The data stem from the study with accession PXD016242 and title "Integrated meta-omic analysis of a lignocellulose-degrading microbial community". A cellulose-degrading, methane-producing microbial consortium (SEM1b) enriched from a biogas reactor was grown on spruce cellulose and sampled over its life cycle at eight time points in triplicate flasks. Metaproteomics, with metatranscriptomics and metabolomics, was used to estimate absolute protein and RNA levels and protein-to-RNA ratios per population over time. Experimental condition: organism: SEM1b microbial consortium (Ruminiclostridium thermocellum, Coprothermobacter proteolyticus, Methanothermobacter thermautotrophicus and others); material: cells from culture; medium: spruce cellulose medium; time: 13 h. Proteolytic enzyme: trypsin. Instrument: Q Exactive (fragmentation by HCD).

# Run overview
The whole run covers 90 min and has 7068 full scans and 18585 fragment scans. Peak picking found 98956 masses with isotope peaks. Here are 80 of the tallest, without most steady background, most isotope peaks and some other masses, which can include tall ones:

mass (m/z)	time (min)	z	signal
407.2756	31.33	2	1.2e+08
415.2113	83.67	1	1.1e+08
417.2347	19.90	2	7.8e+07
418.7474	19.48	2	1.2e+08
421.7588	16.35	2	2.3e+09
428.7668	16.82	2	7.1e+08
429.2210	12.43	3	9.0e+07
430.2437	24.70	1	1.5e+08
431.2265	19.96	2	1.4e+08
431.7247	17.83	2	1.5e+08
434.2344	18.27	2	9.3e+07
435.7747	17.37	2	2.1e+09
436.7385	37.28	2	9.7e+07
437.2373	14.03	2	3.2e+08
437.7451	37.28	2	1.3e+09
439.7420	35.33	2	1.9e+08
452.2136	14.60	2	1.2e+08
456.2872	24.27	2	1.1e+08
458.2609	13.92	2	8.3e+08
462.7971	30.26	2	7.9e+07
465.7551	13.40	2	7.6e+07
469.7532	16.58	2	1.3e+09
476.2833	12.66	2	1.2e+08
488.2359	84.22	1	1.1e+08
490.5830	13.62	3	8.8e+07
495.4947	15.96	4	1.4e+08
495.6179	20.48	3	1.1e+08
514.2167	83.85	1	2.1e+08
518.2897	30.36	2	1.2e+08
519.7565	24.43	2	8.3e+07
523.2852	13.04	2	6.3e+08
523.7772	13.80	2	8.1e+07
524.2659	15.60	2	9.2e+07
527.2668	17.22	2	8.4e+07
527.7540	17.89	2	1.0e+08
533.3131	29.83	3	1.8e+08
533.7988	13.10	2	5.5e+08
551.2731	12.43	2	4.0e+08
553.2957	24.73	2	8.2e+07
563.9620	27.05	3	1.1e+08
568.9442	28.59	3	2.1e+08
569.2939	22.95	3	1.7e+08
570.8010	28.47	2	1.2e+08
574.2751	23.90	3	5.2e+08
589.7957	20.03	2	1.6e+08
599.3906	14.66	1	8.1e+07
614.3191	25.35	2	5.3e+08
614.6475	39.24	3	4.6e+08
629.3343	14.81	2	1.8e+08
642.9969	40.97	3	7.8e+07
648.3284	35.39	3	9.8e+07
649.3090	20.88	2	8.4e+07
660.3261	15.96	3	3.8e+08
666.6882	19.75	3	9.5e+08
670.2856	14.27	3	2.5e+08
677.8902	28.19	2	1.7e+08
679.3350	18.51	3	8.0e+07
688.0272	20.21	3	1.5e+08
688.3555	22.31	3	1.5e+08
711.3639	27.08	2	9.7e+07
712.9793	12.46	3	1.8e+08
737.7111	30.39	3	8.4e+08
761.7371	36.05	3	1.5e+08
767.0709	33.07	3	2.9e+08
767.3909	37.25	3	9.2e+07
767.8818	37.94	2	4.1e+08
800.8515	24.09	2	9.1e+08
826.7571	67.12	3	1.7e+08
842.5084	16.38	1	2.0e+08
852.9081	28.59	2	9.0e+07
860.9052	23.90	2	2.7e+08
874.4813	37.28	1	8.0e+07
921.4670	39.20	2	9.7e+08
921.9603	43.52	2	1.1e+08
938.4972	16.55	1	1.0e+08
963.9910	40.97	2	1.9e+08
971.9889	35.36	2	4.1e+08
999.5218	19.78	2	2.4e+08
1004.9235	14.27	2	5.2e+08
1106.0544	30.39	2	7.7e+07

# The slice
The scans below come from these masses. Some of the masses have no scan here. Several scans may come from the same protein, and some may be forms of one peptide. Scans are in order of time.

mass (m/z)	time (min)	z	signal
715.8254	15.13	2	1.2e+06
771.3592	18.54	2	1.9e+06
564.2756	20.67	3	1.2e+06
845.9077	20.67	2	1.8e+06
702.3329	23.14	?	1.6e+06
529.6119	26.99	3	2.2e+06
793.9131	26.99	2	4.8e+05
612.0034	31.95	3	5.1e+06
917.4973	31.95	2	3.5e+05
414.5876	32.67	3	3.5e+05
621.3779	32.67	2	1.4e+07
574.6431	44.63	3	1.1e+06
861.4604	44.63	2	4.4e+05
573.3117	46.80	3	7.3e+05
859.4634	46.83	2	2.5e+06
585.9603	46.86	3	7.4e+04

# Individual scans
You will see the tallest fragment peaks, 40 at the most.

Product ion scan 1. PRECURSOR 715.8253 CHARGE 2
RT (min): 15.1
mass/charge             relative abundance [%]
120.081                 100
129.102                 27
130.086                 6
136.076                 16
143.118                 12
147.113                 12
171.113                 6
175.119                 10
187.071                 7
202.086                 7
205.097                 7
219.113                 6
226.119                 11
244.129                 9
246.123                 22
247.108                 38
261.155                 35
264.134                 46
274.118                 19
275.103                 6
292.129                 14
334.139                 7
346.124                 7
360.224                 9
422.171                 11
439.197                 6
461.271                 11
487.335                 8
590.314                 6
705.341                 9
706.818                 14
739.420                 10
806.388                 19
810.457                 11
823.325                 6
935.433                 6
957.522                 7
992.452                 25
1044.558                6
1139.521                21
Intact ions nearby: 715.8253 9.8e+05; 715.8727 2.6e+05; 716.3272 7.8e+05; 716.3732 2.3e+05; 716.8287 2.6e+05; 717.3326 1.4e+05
Likeliest peptide: QYFGETDETVNK [0.99]
Fragment assignments: y_1 at 147.113 | y_2 at 261.155 | y_3 at 360.224 | y_4 at 461.271 | y_5 at 590.314 | y_6 at 705.341 | y_7 at 806.388 | y_8 at 935.433 | y_9 at 992.452 | y_10 at 1139.521 | b_2 at 292.129 | b_3 at 439.197 | y_1-H2O at 129.102 | y_1-NH3 at 130.086 | y_2-NH3 at 244.129 | b_2-H2O at 274.118 | b_2-NH3 at 275.103 | b_3-NH3 at 422.171 | b_7-H2O at 823.325 | a_2 at 264.134 | precursor-H2O++ at 706.818 | internal-GE at 187.071 | internal-FG at 205.097 | internal-FGE at 334.139 | internal-ETD at 346.124 | immonium F at 120.081 | immonium Y at 136.076

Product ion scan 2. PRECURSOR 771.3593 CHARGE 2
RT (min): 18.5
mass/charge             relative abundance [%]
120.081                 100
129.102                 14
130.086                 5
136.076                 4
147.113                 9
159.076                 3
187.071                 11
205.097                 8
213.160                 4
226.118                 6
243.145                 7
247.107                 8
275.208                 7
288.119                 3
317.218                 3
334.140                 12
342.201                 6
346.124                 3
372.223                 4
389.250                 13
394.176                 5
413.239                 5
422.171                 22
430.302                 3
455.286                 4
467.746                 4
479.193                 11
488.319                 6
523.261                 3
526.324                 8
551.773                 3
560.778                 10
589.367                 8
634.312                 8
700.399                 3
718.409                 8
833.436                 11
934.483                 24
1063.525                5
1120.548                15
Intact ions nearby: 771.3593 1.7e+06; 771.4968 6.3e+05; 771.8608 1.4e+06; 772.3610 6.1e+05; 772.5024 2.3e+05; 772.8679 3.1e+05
Likeliest peptide: (pyro)-QYFGETDETVNKK [0.99]
Fragment assignments: y_1 at 147.113 | y_2 at 275.208 | y_3 at 389.250 | y_4 at 488.319 | y_5 at 589.367 | y_6 at 718.409 | y_7 at 833.436 | y_8 at 934.483 | y_8++ at 467.746 | y_9 at 1063.525 | y_10 at 1120.548 | y_10++ at 560.778 | y_11++ at 634.312 | b_3 at 422.171 | b_4 at 479.193 | y_1-H2O at 129.102 | y_1-NH3 at 130.086 | y_3-NH3 at 372.223 | y_6-H2O at 700.399 | y_9-H2O++ at 523.261 | y_10-H2O++ at 551.773 | a_2 at 247.107 | a_3 at 394.176 | internal-GE-CO at 159.076 | internal-GE at 187.071 | internal-FG at 205.097 | internal-NK at 243.145 | internal-GET at 288.119 | internal-FGE at 334.140 | internal-ETD at 346.124 | immonium F at 120.081 | immonium Y at 136.076

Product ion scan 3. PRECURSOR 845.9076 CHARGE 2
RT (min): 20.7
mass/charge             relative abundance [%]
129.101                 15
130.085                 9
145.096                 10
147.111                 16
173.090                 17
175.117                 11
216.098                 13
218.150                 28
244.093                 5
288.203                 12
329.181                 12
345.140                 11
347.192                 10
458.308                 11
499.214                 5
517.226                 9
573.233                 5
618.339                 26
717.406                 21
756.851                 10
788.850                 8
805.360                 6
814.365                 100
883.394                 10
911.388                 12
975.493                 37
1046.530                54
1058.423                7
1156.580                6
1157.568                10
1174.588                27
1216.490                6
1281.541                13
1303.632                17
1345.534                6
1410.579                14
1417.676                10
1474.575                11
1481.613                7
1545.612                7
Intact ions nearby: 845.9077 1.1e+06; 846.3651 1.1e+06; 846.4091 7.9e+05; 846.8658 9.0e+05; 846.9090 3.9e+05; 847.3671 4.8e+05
Likeliest peptide: TATNEQAEEVC(cam)GIIR [0.99]
Fragment assignments: y_1 at 175.117 | y_2 at 288.203 | y_4 at 458.308 | y_5 at 618.339 | y_6 at 717.406 | y_8 at 975.493 | y_9 at 1046.530 | y_10 at 1174.588 | y_11 at 1303.632 | y_12 at 1417.676 | b_2 at 173.090 | b_5 at 517.226 | y_10-H2O at 1156.580 | y_10-NH3 at 1157.568 | b_5-H2O at 499.214 | a_2 at 145.096 | internal-TN at 216.098 | internal-NE at 244.093 | internal-TNE at 345.140
Probable second peptide in the scan: DTERDFFM(ox)SAEEAK (2+), giving y_1 at 147.111 | y_2 at 218.150 | y_3 at 347.192 | b_7 at 911.388 | b_8 at 1058.423 | b_10 at 1216.490 | b_11 at 1345.534 | b_12 at 1474.575 | b_13 at 1545.612

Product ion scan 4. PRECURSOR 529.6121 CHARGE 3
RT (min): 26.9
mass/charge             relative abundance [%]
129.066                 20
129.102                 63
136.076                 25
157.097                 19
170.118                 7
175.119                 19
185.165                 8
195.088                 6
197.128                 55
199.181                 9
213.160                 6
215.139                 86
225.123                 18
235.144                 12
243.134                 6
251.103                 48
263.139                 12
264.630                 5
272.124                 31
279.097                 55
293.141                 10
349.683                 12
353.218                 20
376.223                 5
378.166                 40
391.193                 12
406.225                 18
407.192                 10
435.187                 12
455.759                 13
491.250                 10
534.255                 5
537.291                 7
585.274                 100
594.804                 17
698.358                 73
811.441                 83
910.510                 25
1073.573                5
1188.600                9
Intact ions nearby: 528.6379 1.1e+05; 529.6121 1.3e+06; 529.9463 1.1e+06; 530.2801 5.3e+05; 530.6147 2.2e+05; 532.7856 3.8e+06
Likeliest peptide: ELGVDYVIIGHSER [0.70]; alternatively EIGVDYVLIGHSER [0.30]
The I/L forms fit the peaks equally well.
Fragment assignments for the leading candidate: y_1 at 175.119 | y_3 at 391.193 | y_4++ at 264.630 | y_5 at 585.274 | y_5++ at 293.141 | y_6 at 698.358 | y_6++ at 349.683 | y_7 at 811.441 | y_7++ at 406.225 | y_8 at 910.510 | y_8++ at 455.759 | y_9 at 1073.573 | y_9++ at 537.291 | y_10 at 1188.600 | y_10++ at 594.804 | b_2 at 243.134 | b_2-H2O at 225.123 | a_2 at 215.139 | internal-GV-CO at 129.102 | internal-GV at 157.097 | internal-VI-CO at 185.165 | internal-GH at 195.088 | internal-VI at 213.160 | internal-YV-CO at 235.144 | internal-DY-CO at 251.103 | internal-YV at 263.139 | internal-GVD at 272.124 | internal-DY at 279.097 | internal-YVI at 376.223 | internal-VDY at 378.166 | internal-GVDY at 435.187 | internal-DYVI at 491.250 | immonium Y at 136.076

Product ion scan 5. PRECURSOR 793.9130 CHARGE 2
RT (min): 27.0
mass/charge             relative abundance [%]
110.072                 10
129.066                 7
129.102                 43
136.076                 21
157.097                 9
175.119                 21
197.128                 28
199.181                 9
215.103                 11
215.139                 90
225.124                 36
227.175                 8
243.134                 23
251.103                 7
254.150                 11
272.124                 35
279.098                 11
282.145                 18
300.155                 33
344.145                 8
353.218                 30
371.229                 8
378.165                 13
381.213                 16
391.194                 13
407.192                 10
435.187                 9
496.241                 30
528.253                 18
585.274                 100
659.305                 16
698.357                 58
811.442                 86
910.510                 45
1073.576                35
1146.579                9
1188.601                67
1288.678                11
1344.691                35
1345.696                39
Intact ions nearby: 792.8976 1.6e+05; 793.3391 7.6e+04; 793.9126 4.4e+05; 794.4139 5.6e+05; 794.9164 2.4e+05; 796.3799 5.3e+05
Likeliest peptide: ELGVDYVIIGHSER [0.70]; alternatively EIGVDYVLIGHSER [0.30]
The I/L forms fit the peaks equally well.
Fragment assignments for the leading candidate: y_1 at 175.119 | y_3 at 391.194 | y_4 at 528.253 | y_5 at 585.274 | y_6 at 698.357 | y_7 at 811.442 | y_8 at 910.510 | y_9 at 1073.576 | y_10 at 1188.601 | y_12 at 1344.691 | b_2 at 243.134 | b_3 at 300.155 | b_2-H2O at 225.124 | b_3-H2O at 282.145 | b_4-H2O at 381.213 | b_5-H2O at 496.241 | b_6-H2O at 659.305 | a_2 at 215.139 | internal-GV-CO at 129.102 | internal-GV at 157.097 | internal-II-CO at 199.181 | internal-VD at 215.103 | internal-II at 227.175 | internal-DY-CO at 251.103 | internal-GVD at 272.124 | internal-DY at 279.098 | internal-VDY at 378.165 | internal-GVDY at 435.187 | immonium H at 110.072 | immonium Y at 136.076 | y_12 isotope at 1345.696

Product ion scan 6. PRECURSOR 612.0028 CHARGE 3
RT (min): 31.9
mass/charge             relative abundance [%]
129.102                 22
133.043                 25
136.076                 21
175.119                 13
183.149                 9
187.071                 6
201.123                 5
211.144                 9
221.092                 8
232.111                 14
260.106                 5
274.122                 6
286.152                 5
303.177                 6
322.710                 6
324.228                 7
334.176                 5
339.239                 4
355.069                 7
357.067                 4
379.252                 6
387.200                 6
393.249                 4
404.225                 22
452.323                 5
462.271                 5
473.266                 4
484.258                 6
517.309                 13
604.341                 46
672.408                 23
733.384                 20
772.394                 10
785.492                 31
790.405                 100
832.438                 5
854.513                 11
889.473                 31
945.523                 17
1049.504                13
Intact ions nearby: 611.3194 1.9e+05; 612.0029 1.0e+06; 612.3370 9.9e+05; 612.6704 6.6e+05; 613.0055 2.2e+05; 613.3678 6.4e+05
Likeliest peptide: YGLKPIIC(cam)VGESLTQR [0.99]
Fragment assignments: y_1 at 175.119 | y_2 at 303.177 | y_3 at 404.225 | y_4 at 517.309 | y_5 at 604.341 | y_6 at 733.384 | y_7 at 790.405 | y_8 at 889.473 | y_9 at 1049.504 | b_2 at 221.092 | b_3 at 334.176 | b_4 at 462.271 | b_6 at 672.408 | b_7 at 785.492 | b_7++ at 393.249 | b_8 at 945.523 | b_8++ at 473.266 | y_2-NH3 at 286.152 | y_3-NH3 at 387.200 | y_7-H2O at 772.394 | internal-PI-CO at 183.149 | internal-GE at 187.071 | internal-SL at 201.123 | internal-PI at 211.144 | internal-C(cam)V-CO at 232.111 | internal-C(cam)V at 260.106 | internal-IC(cam) at 274.122 | internal-PII at 324.228 | internal-LKP at 339.239 | internal-LKPI at 452.323 | internal-PIIC(cam) at 484.258 | immonium C(cam) at 133.043 | immonium Y at 136.076

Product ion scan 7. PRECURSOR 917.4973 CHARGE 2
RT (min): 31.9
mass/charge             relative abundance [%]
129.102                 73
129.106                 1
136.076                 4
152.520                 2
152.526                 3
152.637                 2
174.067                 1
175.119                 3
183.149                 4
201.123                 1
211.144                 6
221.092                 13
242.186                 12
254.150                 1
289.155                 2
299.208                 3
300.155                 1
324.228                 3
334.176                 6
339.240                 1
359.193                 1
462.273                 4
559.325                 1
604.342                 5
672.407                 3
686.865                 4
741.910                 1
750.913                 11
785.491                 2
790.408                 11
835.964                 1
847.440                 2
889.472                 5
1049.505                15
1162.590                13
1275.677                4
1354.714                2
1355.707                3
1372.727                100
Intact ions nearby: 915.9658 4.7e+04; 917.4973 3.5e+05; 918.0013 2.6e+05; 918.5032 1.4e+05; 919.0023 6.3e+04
Same neutral mass as scan 6, in a different charge state and at about the same time. Shared peaks include that scan's b_4, b_6, b_7, y_1, y_5, y_7, y_8 and y_9.
Likeliest peptide: YGLKPIIC(cam)VGESLTQR [0.99]
Fragment assignments: y_1 at 175.119 | y_5 at 604.342 | y_7 at 790.408 | y_8 at 889.472 | y_9 at 1049.505 | y_10 at 1162.590 | y_11 at 1275.677 | y_12 at 1372.727 | y_12++ at 686.865 | y_13++ at 750.913 | y_15++ at 835.964 | b_2 at 221.092 | b_3 at 334.176 | b_4 at 462.273 | b_5 at 559.325 | b_6 at 672.407 | b_7 at 785.491 | y_12-H2O at 1354.714 | y_12-NH3 at 1355.707 | y_13-H2O++ at 741.910 | internal-PI-CO at 183.149 | internal-SL at 201.123 | internal-PI at 211.144 | internal-LK at 242.186 | internal-GLK at 299.208 | internal-PII at 324.228 | internal-LKP at 339.240 | immonium Y at 136.076

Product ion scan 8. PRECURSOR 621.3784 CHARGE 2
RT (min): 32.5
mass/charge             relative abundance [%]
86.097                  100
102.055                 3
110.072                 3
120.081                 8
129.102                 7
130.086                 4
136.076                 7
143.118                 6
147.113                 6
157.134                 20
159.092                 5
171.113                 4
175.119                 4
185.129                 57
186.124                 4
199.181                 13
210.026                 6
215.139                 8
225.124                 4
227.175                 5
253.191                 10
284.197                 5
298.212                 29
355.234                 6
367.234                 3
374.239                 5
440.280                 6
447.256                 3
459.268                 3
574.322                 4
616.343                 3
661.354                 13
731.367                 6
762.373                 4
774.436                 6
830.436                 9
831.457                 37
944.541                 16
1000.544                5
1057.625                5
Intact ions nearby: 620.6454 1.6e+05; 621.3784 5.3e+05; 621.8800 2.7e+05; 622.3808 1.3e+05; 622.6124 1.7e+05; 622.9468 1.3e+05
Likeliest peptide: IALLGLSAEQVK [0.99]
Fragment assignments: y_1 at 147.113 | y_3 at 374.239 | y_5 at 574.322 | y_6 at 661.354 | y_7 at 774.436 | y_8 at 831.457 | y_9 at 944.541 | y_10 at 1057.625 | b_2 at 185.129 | b_3 at 298.212 | y_1-H2O at 129.102 | y_1-NH3 at 130.086 | a_2 at 157.134 | internal-LG-CO at 143.118 | internal-LG at 171.113 | internal-LL-CO at 199.181 | internal-LL at 227.175 | internal-LLG at 284.197 | internal-ALLG at 355.234 | immonium L/I at 86.097 | immonium E at 102.055

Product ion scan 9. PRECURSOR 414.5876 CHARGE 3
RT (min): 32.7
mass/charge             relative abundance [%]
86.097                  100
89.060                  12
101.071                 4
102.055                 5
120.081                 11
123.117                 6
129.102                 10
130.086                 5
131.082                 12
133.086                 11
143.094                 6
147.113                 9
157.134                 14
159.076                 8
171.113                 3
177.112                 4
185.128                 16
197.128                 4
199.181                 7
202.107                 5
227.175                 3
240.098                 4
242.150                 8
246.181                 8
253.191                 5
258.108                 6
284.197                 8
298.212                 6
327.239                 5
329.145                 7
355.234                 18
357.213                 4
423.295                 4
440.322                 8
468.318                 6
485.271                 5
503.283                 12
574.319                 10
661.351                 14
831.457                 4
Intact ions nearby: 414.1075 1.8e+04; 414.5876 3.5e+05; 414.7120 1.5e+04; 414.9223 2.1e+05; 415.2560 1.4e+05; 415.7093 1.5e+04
Same neutral mass as scan 8, in a different charge state and at about the same time. Recurring here: scan 8's b_2, b_3, y_1, y_5, y_6 and y_8.
Likeliest peptide: IALLGLSAEQVK [0.99]
Fragment assignments: y_1 at 147.113 | y_2 at 246.181 | y_4 at 503.283 | y_5 at 574.319 | y_6 at 661.351 | y_8 at 831.457 | b_2 at 185.128 | b_3 at 298.212 | b_5 at 468.318 | y_1-H2O at 129.102 | y_1-NH3 at 130.086 | y_3-NH3 at 357.213 | y_4-H2O at 485.271 | a_2 at 157.134 | a_5 at 440.322 | internal-SA-CO at 131.082 | internal-SA at 159.076 | internal-LG at 171.113 | internal-LL-CO at 199.181 | internal-LL at 227.175 | internal-EQ-H2O at 240.098 | internal-EQ at 258.108 | internal-LLG at 284.197 | internal-AEQ at 329.145 | internal-ALLG at 355.234 | immonium L/I at 86.097 | immonium Q at 101.071 | immonium E at 102.055

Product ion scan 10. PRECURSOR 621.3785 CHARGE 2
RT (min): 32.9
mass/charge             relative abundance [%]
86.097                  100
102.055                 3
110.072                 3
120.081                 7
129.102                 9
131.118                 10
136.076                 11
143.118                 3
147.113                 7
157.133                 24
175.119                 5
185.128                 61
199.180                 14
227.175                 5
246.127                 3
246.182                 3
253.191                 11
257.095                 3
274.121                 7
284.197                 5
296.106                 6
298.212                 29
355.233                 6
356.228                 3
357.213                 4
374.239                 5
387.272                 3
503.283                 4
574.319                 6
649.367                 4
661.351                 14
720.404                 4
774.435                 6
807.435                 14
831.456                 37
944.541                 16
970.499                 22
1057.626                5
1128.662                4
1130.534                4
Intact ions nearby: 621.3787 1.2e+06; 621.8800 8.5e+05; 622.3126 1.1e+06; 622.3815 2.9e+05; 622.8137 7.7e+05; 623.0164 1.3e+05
Same precursor as scan 8 and at about the same time. The peaks in common include scan 8's y_1, y_3, y_5, y_6, y_7, y_8, y_9 and y_10.
Likeliest peptide: IALLGLSAEQVK [0.99]
Fragment assignments: y_1 at 147.113 | y_2 at 246.182 | y_3 at 374.239 | y_4 at 503.283 | y_5 at 574.319 | y_6 at 661.351 | y_7 at 774.435 | y_8 at 831.456 | y_9 at 944.541 | y_10 at 1057.626 | y_11 at 1128.662 | b_2 at 185.128 | b_3 at 298.212 | y_1-H2O at 129.102 | y_3-H2O at 356.228 | y_3-NH3 at 357.213 | a_2 at 157.133 | internal-LL-CO at 199.180 | internal-LL at 227.175 | internal-LLG at 284.197 | internal-ALLG at 355.233 | immonium L/I at 86.097 | immonium E at 102.055

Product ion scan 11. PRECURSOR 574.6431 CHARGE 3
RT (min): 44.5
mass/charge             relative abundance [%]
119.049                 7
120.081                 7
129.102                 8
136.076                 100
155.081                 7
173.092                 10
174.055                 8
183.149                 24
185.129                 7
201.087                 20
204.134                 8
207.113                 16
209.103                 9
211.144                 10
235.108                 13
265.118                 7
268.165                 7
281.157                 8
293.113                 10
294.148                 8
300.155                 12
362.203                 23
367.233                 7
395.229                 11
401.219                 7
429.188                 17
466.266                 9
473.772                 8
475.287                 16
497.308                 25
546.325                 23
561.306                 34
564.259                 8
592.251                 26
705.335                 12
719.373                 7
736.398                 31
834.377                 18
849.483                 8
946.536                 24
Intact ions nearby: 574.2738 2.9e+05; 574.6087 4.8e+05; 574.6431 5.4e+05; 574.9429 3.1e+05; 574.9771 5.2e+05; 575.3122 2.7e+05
Likeliest peptide: EAVIAYEPIW(kyn)AIGTGK [0.90]
Fragment assignments: y_2 at 204.134 | y_4 at 362.203 | y_5 at 475.287 | y_6 at 546.325 | y_7 at 736.398 | y_8 at 849.483 | y_9 at 946.536 | y_9++ at 473.772 | b_2 at 201.087 | b_3 at 300.155 | y_1-H2O at 129.102 | y_7-NH3 at 719.373 | b_4-H2O at 395.229 | b_5-H2O at 466.266 | a_2 at 173.092 | internal-PI-CO at 183.149 | internal-IA at 185.129 | internal-AY-CO at 207.113 | internal-PI at 211.144 | internal-AY at 235.108 | internal-YE-CO at 265.118 | internal-YE at 293.113 | internal-PIW(kyn) at 401.219 | immonium Y at 136.076

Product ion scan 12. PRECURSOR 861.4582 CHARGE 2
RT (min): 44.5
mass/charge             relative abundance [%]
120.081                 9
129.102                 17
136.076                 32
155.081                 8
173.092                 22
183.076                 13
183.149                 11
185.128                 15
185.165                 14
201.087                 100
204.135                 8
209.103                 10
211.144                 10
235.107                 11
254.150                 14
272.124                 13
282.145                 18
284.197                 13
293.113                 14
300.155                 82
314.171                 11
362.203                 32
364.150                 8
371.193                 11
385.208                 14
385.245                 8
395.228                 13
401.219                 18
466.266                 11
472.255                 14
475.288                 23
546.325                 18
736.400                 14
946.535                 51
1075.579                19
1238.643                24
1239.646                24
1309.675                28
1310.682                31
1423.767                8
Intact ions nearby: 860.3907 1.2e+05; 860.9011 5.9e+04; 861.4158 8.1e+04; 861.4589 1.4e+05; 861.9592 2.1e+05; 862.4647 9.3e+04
The same neutral mass as scan 11, in a different charge state and at about the same time. Shared peaks include scan 11's b_2, b_3, y_2, y_4, y_5, y_6, y_7 and y_9.
Likeliest peptide: EAVIAYEPIW(kyn)AIGTGK [0.90]
Fragment assignments: y_2 at 204.135 | y_4 at 362.203 | y_5 at 475.288 | y_6 at 546.325 | y_7 at 736.400 | y_9 at 946.535 | y_10 at 1075.579 | y_11 at 1238.643 | y_12 at 1309.675 | b_2 at 201.087 | b_3 at 300.155 | y_1-H2O at 129.102 | b_2-H2O at 183.076 | b_3-H2O at 282.145 | b_4-H2O at 395.228 | b_5-H2O at 466.266 | a_2 at 173.092 | internal-PI-CO at 183.149 | internal-IA at 185.128 | internal-PI at 211.144 | internal-AY at 235.107 | internal-AVI at 284.197 | internal-YE at 293.113 | internal-AYE at 364.150 | internal-PIW(kyn) at 401.219 | internal-PIW(kyn)A at 472.255 | immonium Y at 136.076 | y_11 isotope at 1239.646 | y_12 isotope at 1310.682

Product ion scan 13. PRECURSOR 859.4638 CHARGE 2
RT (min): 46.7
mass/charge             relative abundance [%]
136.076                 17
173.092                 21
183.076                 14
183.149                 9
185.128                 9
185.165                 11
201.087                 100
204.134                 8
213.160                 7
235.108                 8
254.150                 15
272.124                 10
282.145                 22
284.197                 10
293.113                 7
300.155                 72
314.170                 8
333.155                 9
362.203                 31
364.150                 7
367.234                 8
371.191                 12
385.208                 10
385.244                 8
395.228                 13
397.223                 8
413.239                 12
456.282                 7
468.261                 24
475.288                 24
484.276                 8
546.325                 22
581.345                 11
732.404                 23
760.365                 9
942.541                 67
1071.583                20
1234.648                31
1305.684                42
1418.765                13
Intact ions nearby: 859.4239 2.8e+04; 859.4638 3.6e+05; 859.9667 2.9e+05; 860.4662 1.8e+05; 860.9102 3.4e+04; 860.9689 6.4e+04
Compared with scan 12, this peptide measures about 3.99 Da lighter. Shared peaks include scan 12's b_2, b_3, y_2, y_4, y_5 and y_6. Moved by the same mass: scan 12's y_7 to 732.404, y_9 to 942.541, y_10 to 1071.583, y_11 to 1234.648, y_12 to 1305.684.
Likeliest peptide: EAVIAYEPIWAIGTGK [0.99]
Fragment assignments: y_2 at 204.134 | y_4 at 362.203 | y_5 at 475.288 | y_6 at 546.325 | y_7 at 732.404 | y_9 at 942.541 | y_10 at 1071.583 | y_11 at 1234.648 | y_12 at 1305.684 | y_13 at 1418.765 | b_2 at 201.087 | b_3 at 300.155 | b_4 at 413.239 | b_5 at 484.276 | b_2-H2O at 183.076 | b_3-H2O at 282.145 | b_4-H2O at 395.228 | a_2 at 173.092 | a_4 at 385.244 | a_5 at 456.282 | internal-IA at 185.128 | internal-VI-CO at 185.165 | internal-VI at 213.160 | internal-AY at 235.108 | internal-AVI at 284.197 | internal-YE at 293.113 | internal-AYE at 364.150 | internal-PIW at 397.223 | internal-PIWA at 468.261 | internal-PIWAI at 581.345 | immonium Y at 136.076

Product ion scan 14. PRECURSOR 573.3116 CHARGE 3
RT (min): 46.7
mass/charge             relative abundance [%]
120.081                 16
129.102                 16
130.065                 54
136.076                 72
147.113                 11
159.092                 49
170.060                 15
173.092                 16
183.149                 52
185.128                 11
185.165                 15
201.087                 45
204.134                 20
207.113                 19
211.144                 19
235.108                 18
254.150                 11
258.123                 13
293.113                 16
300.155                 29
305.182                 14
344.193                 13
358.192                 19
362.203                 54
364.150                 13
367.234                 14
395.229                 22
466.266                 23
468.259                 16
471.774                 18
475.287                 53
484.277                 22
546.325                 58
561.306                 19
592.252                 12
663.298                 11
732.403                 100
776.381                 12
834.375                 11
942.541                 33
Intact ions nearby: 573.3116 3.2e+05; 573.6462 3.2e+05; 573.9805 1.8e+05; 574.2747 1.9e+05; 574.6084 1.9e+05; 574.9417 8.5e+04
Same neutral mass as scan 13, at another charge and at about the same time. The peaks in common include that scan's b_3, b_5, y_2, y_4, y_5, y_6, y_7 and y_9.
Likeliest peptide: EAVIAYEPIWAIGTGK [0.99]
Fragment assignments: y_1 at 147.113 | y_2 at 204.134 | y_3 at 305.182 | y_4 at 362.203 | y_5 at 475.287 | y_6 at 546.325 | y_7 at 732.403 | y_9 at 942.541 | y_9++ at 471.774 | b_2 at 201.087 | b_3 at 300.155 | b_5 at 484.277 | b_7 at 776.381 | y_1-H2O at 129.102 | y_4-H2O at 344.193 | y_7-NH3++ at 358.192 | b_4-H2O at 395.229 | b_5-H2O at 466.266 | a_2 at 173.092 | internal-PI-CO at 183.149 | internal-IA at 185.128 | internal-AY-CO at 207.113 | internal-PI at 211.144 | internal-AY at 235.108 | internal-WA at 258.123 | internal-YE at 293.113 | internal-AYE at 364.150 | internal-PIWA at 468.259 | immonium Y at 136.076 | immonium W at 159.092

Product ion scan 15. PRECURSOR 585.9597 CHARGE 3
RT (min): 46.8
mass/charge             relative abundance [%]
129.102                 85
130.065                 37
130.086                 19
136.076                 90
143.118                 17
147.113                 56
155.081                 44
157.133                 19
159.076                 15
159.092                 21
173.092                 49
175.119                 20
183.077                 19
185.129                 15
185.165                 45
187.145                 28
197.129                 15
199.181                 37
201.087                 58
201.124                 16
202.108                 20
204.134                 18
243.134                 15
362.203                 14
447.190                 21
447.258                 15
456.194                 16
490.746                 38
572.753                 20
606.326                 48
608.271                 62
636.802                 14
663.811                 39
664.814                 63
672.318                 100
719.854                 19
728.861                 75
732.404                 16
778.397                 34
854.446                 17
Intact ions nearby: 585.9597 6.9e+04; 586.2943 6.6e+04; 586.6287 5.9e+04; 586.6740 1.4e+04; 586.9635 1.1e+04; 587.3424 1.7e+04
Against scan 13, this peptide measures about 37.94 Da heavier. Recurring here: scan 13's b_2, y_2, y_4 and y_7.
Likeliest peptide: EAVIAYEPIWAIGTGK, carrying a calcium ion in place of two protons (+37.947 Da) at an undetermined site [0.90]
Fragment assignments: y_1 at 147.113 | y_2 at 204.134 | y_4 at 362.203 | y_7 at 732.404 | y_11++ at 636.802 | y_12++ at 672.318 | y_13++ at 728.861 | y_14++ at 778.397 | b_2 at 201.087 | y_1-H2O at 129.102 | y_1-NH3 at 130.086 | y_12-NH3++ at 663.811 | y_13-H2O++ at 719.854 | b_2-H2O at 183.077 | a_2 at 173.092 | internal-IA-CO at 157.133 | internal-GT at 159.076 | internal-IA at 185.129 | internal-VIAY at 447.258 | immonium Y at 136.076 | immonium W at 159.092

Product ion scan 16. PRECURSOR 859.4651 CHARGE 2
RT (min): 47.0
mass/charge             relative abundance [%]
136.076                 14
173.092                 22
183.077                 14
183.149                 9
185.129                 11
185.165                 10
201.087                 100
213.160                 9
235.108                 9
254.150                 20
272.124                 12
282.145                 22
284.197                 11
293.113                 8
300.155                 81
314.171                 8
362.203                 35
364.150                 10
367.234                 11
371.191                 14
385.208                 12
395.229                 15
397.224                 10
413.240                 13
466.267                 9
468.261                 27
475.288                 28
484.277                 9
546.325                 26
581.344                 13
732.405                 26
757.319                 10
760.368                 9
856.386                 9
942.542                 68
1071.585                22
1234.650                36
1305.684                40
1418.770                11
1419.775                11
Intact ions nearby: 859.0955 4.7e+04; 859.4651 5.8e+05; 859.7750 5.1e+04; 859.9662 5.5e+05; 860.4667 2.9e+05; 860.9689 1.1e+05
The same precursor as scan 13 and at about the same time. Shared peaks include scan 13's y_5, y_6, y_7, y_9, y_10, y_11, y_12 and y_13.
Likeliest peptide: EAVIAYEPIWAIGTGK [0.99]
Fragment assignments: y_4 at 362.203 | y_5 at 475.288 | y_6 at 546.325 | y_7 at 732.405 | y_9 at 942.542 | y_10 at 1071.585 | y_11 at 1234.650 | y_12 at 1305.684 | y_13 at 1418.770 | b_2 at 201.087 | b_3 at 300.155 | b_4 at 413.240 | b_5 at 484.277 | b_2-H2O at 183.077 | b_3-H2O at 282.145 | b_4-H2O at 395.229 | b_5-H2O at 466.267 | a_2 at 173.092 | internal-IA at 185.129 | internal-VI-CO at 185.165 | internal-VI at 213.160 | internal-AY at 235.108 | internal-AVI at 284.197 | internal-YE at 293.113 | internal-AYE at 364.150 | internal-PIW at 397.224 | internal-PIWA at 468.261 | internal-PIWAI at 581.344 | immonium Y at 136.076 | y_13 isotope at 1419.775

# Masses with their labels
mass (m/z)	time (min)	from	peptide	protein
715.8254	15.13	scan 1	QYFGETDETVNK	tpiA
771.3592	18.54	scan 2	(pyro)-QYFGETDETVNKK	tpiA
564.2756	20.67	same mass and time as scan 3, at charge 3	TATNEQAEEVC(cam)GIIR	tpiA
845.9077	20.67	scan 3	TATNEQAEEVC(cam)GIIR	tpiA
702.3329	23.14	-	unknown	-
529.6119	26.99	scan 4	ELGVDYVIIGHSER (I or L uncertain)	tpiA
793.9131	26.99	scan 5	ELGVDYVIIGHSER (I or L uncertain)	tpiA
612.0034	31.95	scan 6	YGLKPIIC(cam)VGESLTQR	tpiA
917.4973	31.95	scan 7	YGLKPIIC(cam)VGESLTQR	tpiA
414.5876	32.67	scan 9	IALLGLSAEQVK	tpiA
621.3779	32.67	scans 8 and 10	IALLGLSAEQVK	tpiA
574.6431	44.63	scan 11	EAVIAYEPIW(kyn)AIGTGK	tpiA
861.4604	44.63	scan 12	EAVIAYEPIW(kyn)AIGTGK	tpiA
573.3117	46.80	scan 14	EAVIAYEPIWAIGTGK	tpiA
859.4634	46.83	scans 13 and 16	EAVIAYEPIWAIGTGK	tpiA
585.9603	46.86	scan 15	EAVIAYEPIWAIGTGK with a calcium ion in place of two protons (+37.947 Da); the site is not settled	tpiA

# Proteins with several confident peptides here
- Scans 1, 2, 3, 4, 5, 6, 7, 8, 9, 10, 11, 12, 13, 14, 15 and 16: 7 peptides of Triosephosphate isomerase (tpiA, A3DBQ1, Acetivibrio thermocellus). These scans cover residues 85-98, 100-112, 119-134 and 149-191 of its 251 residues.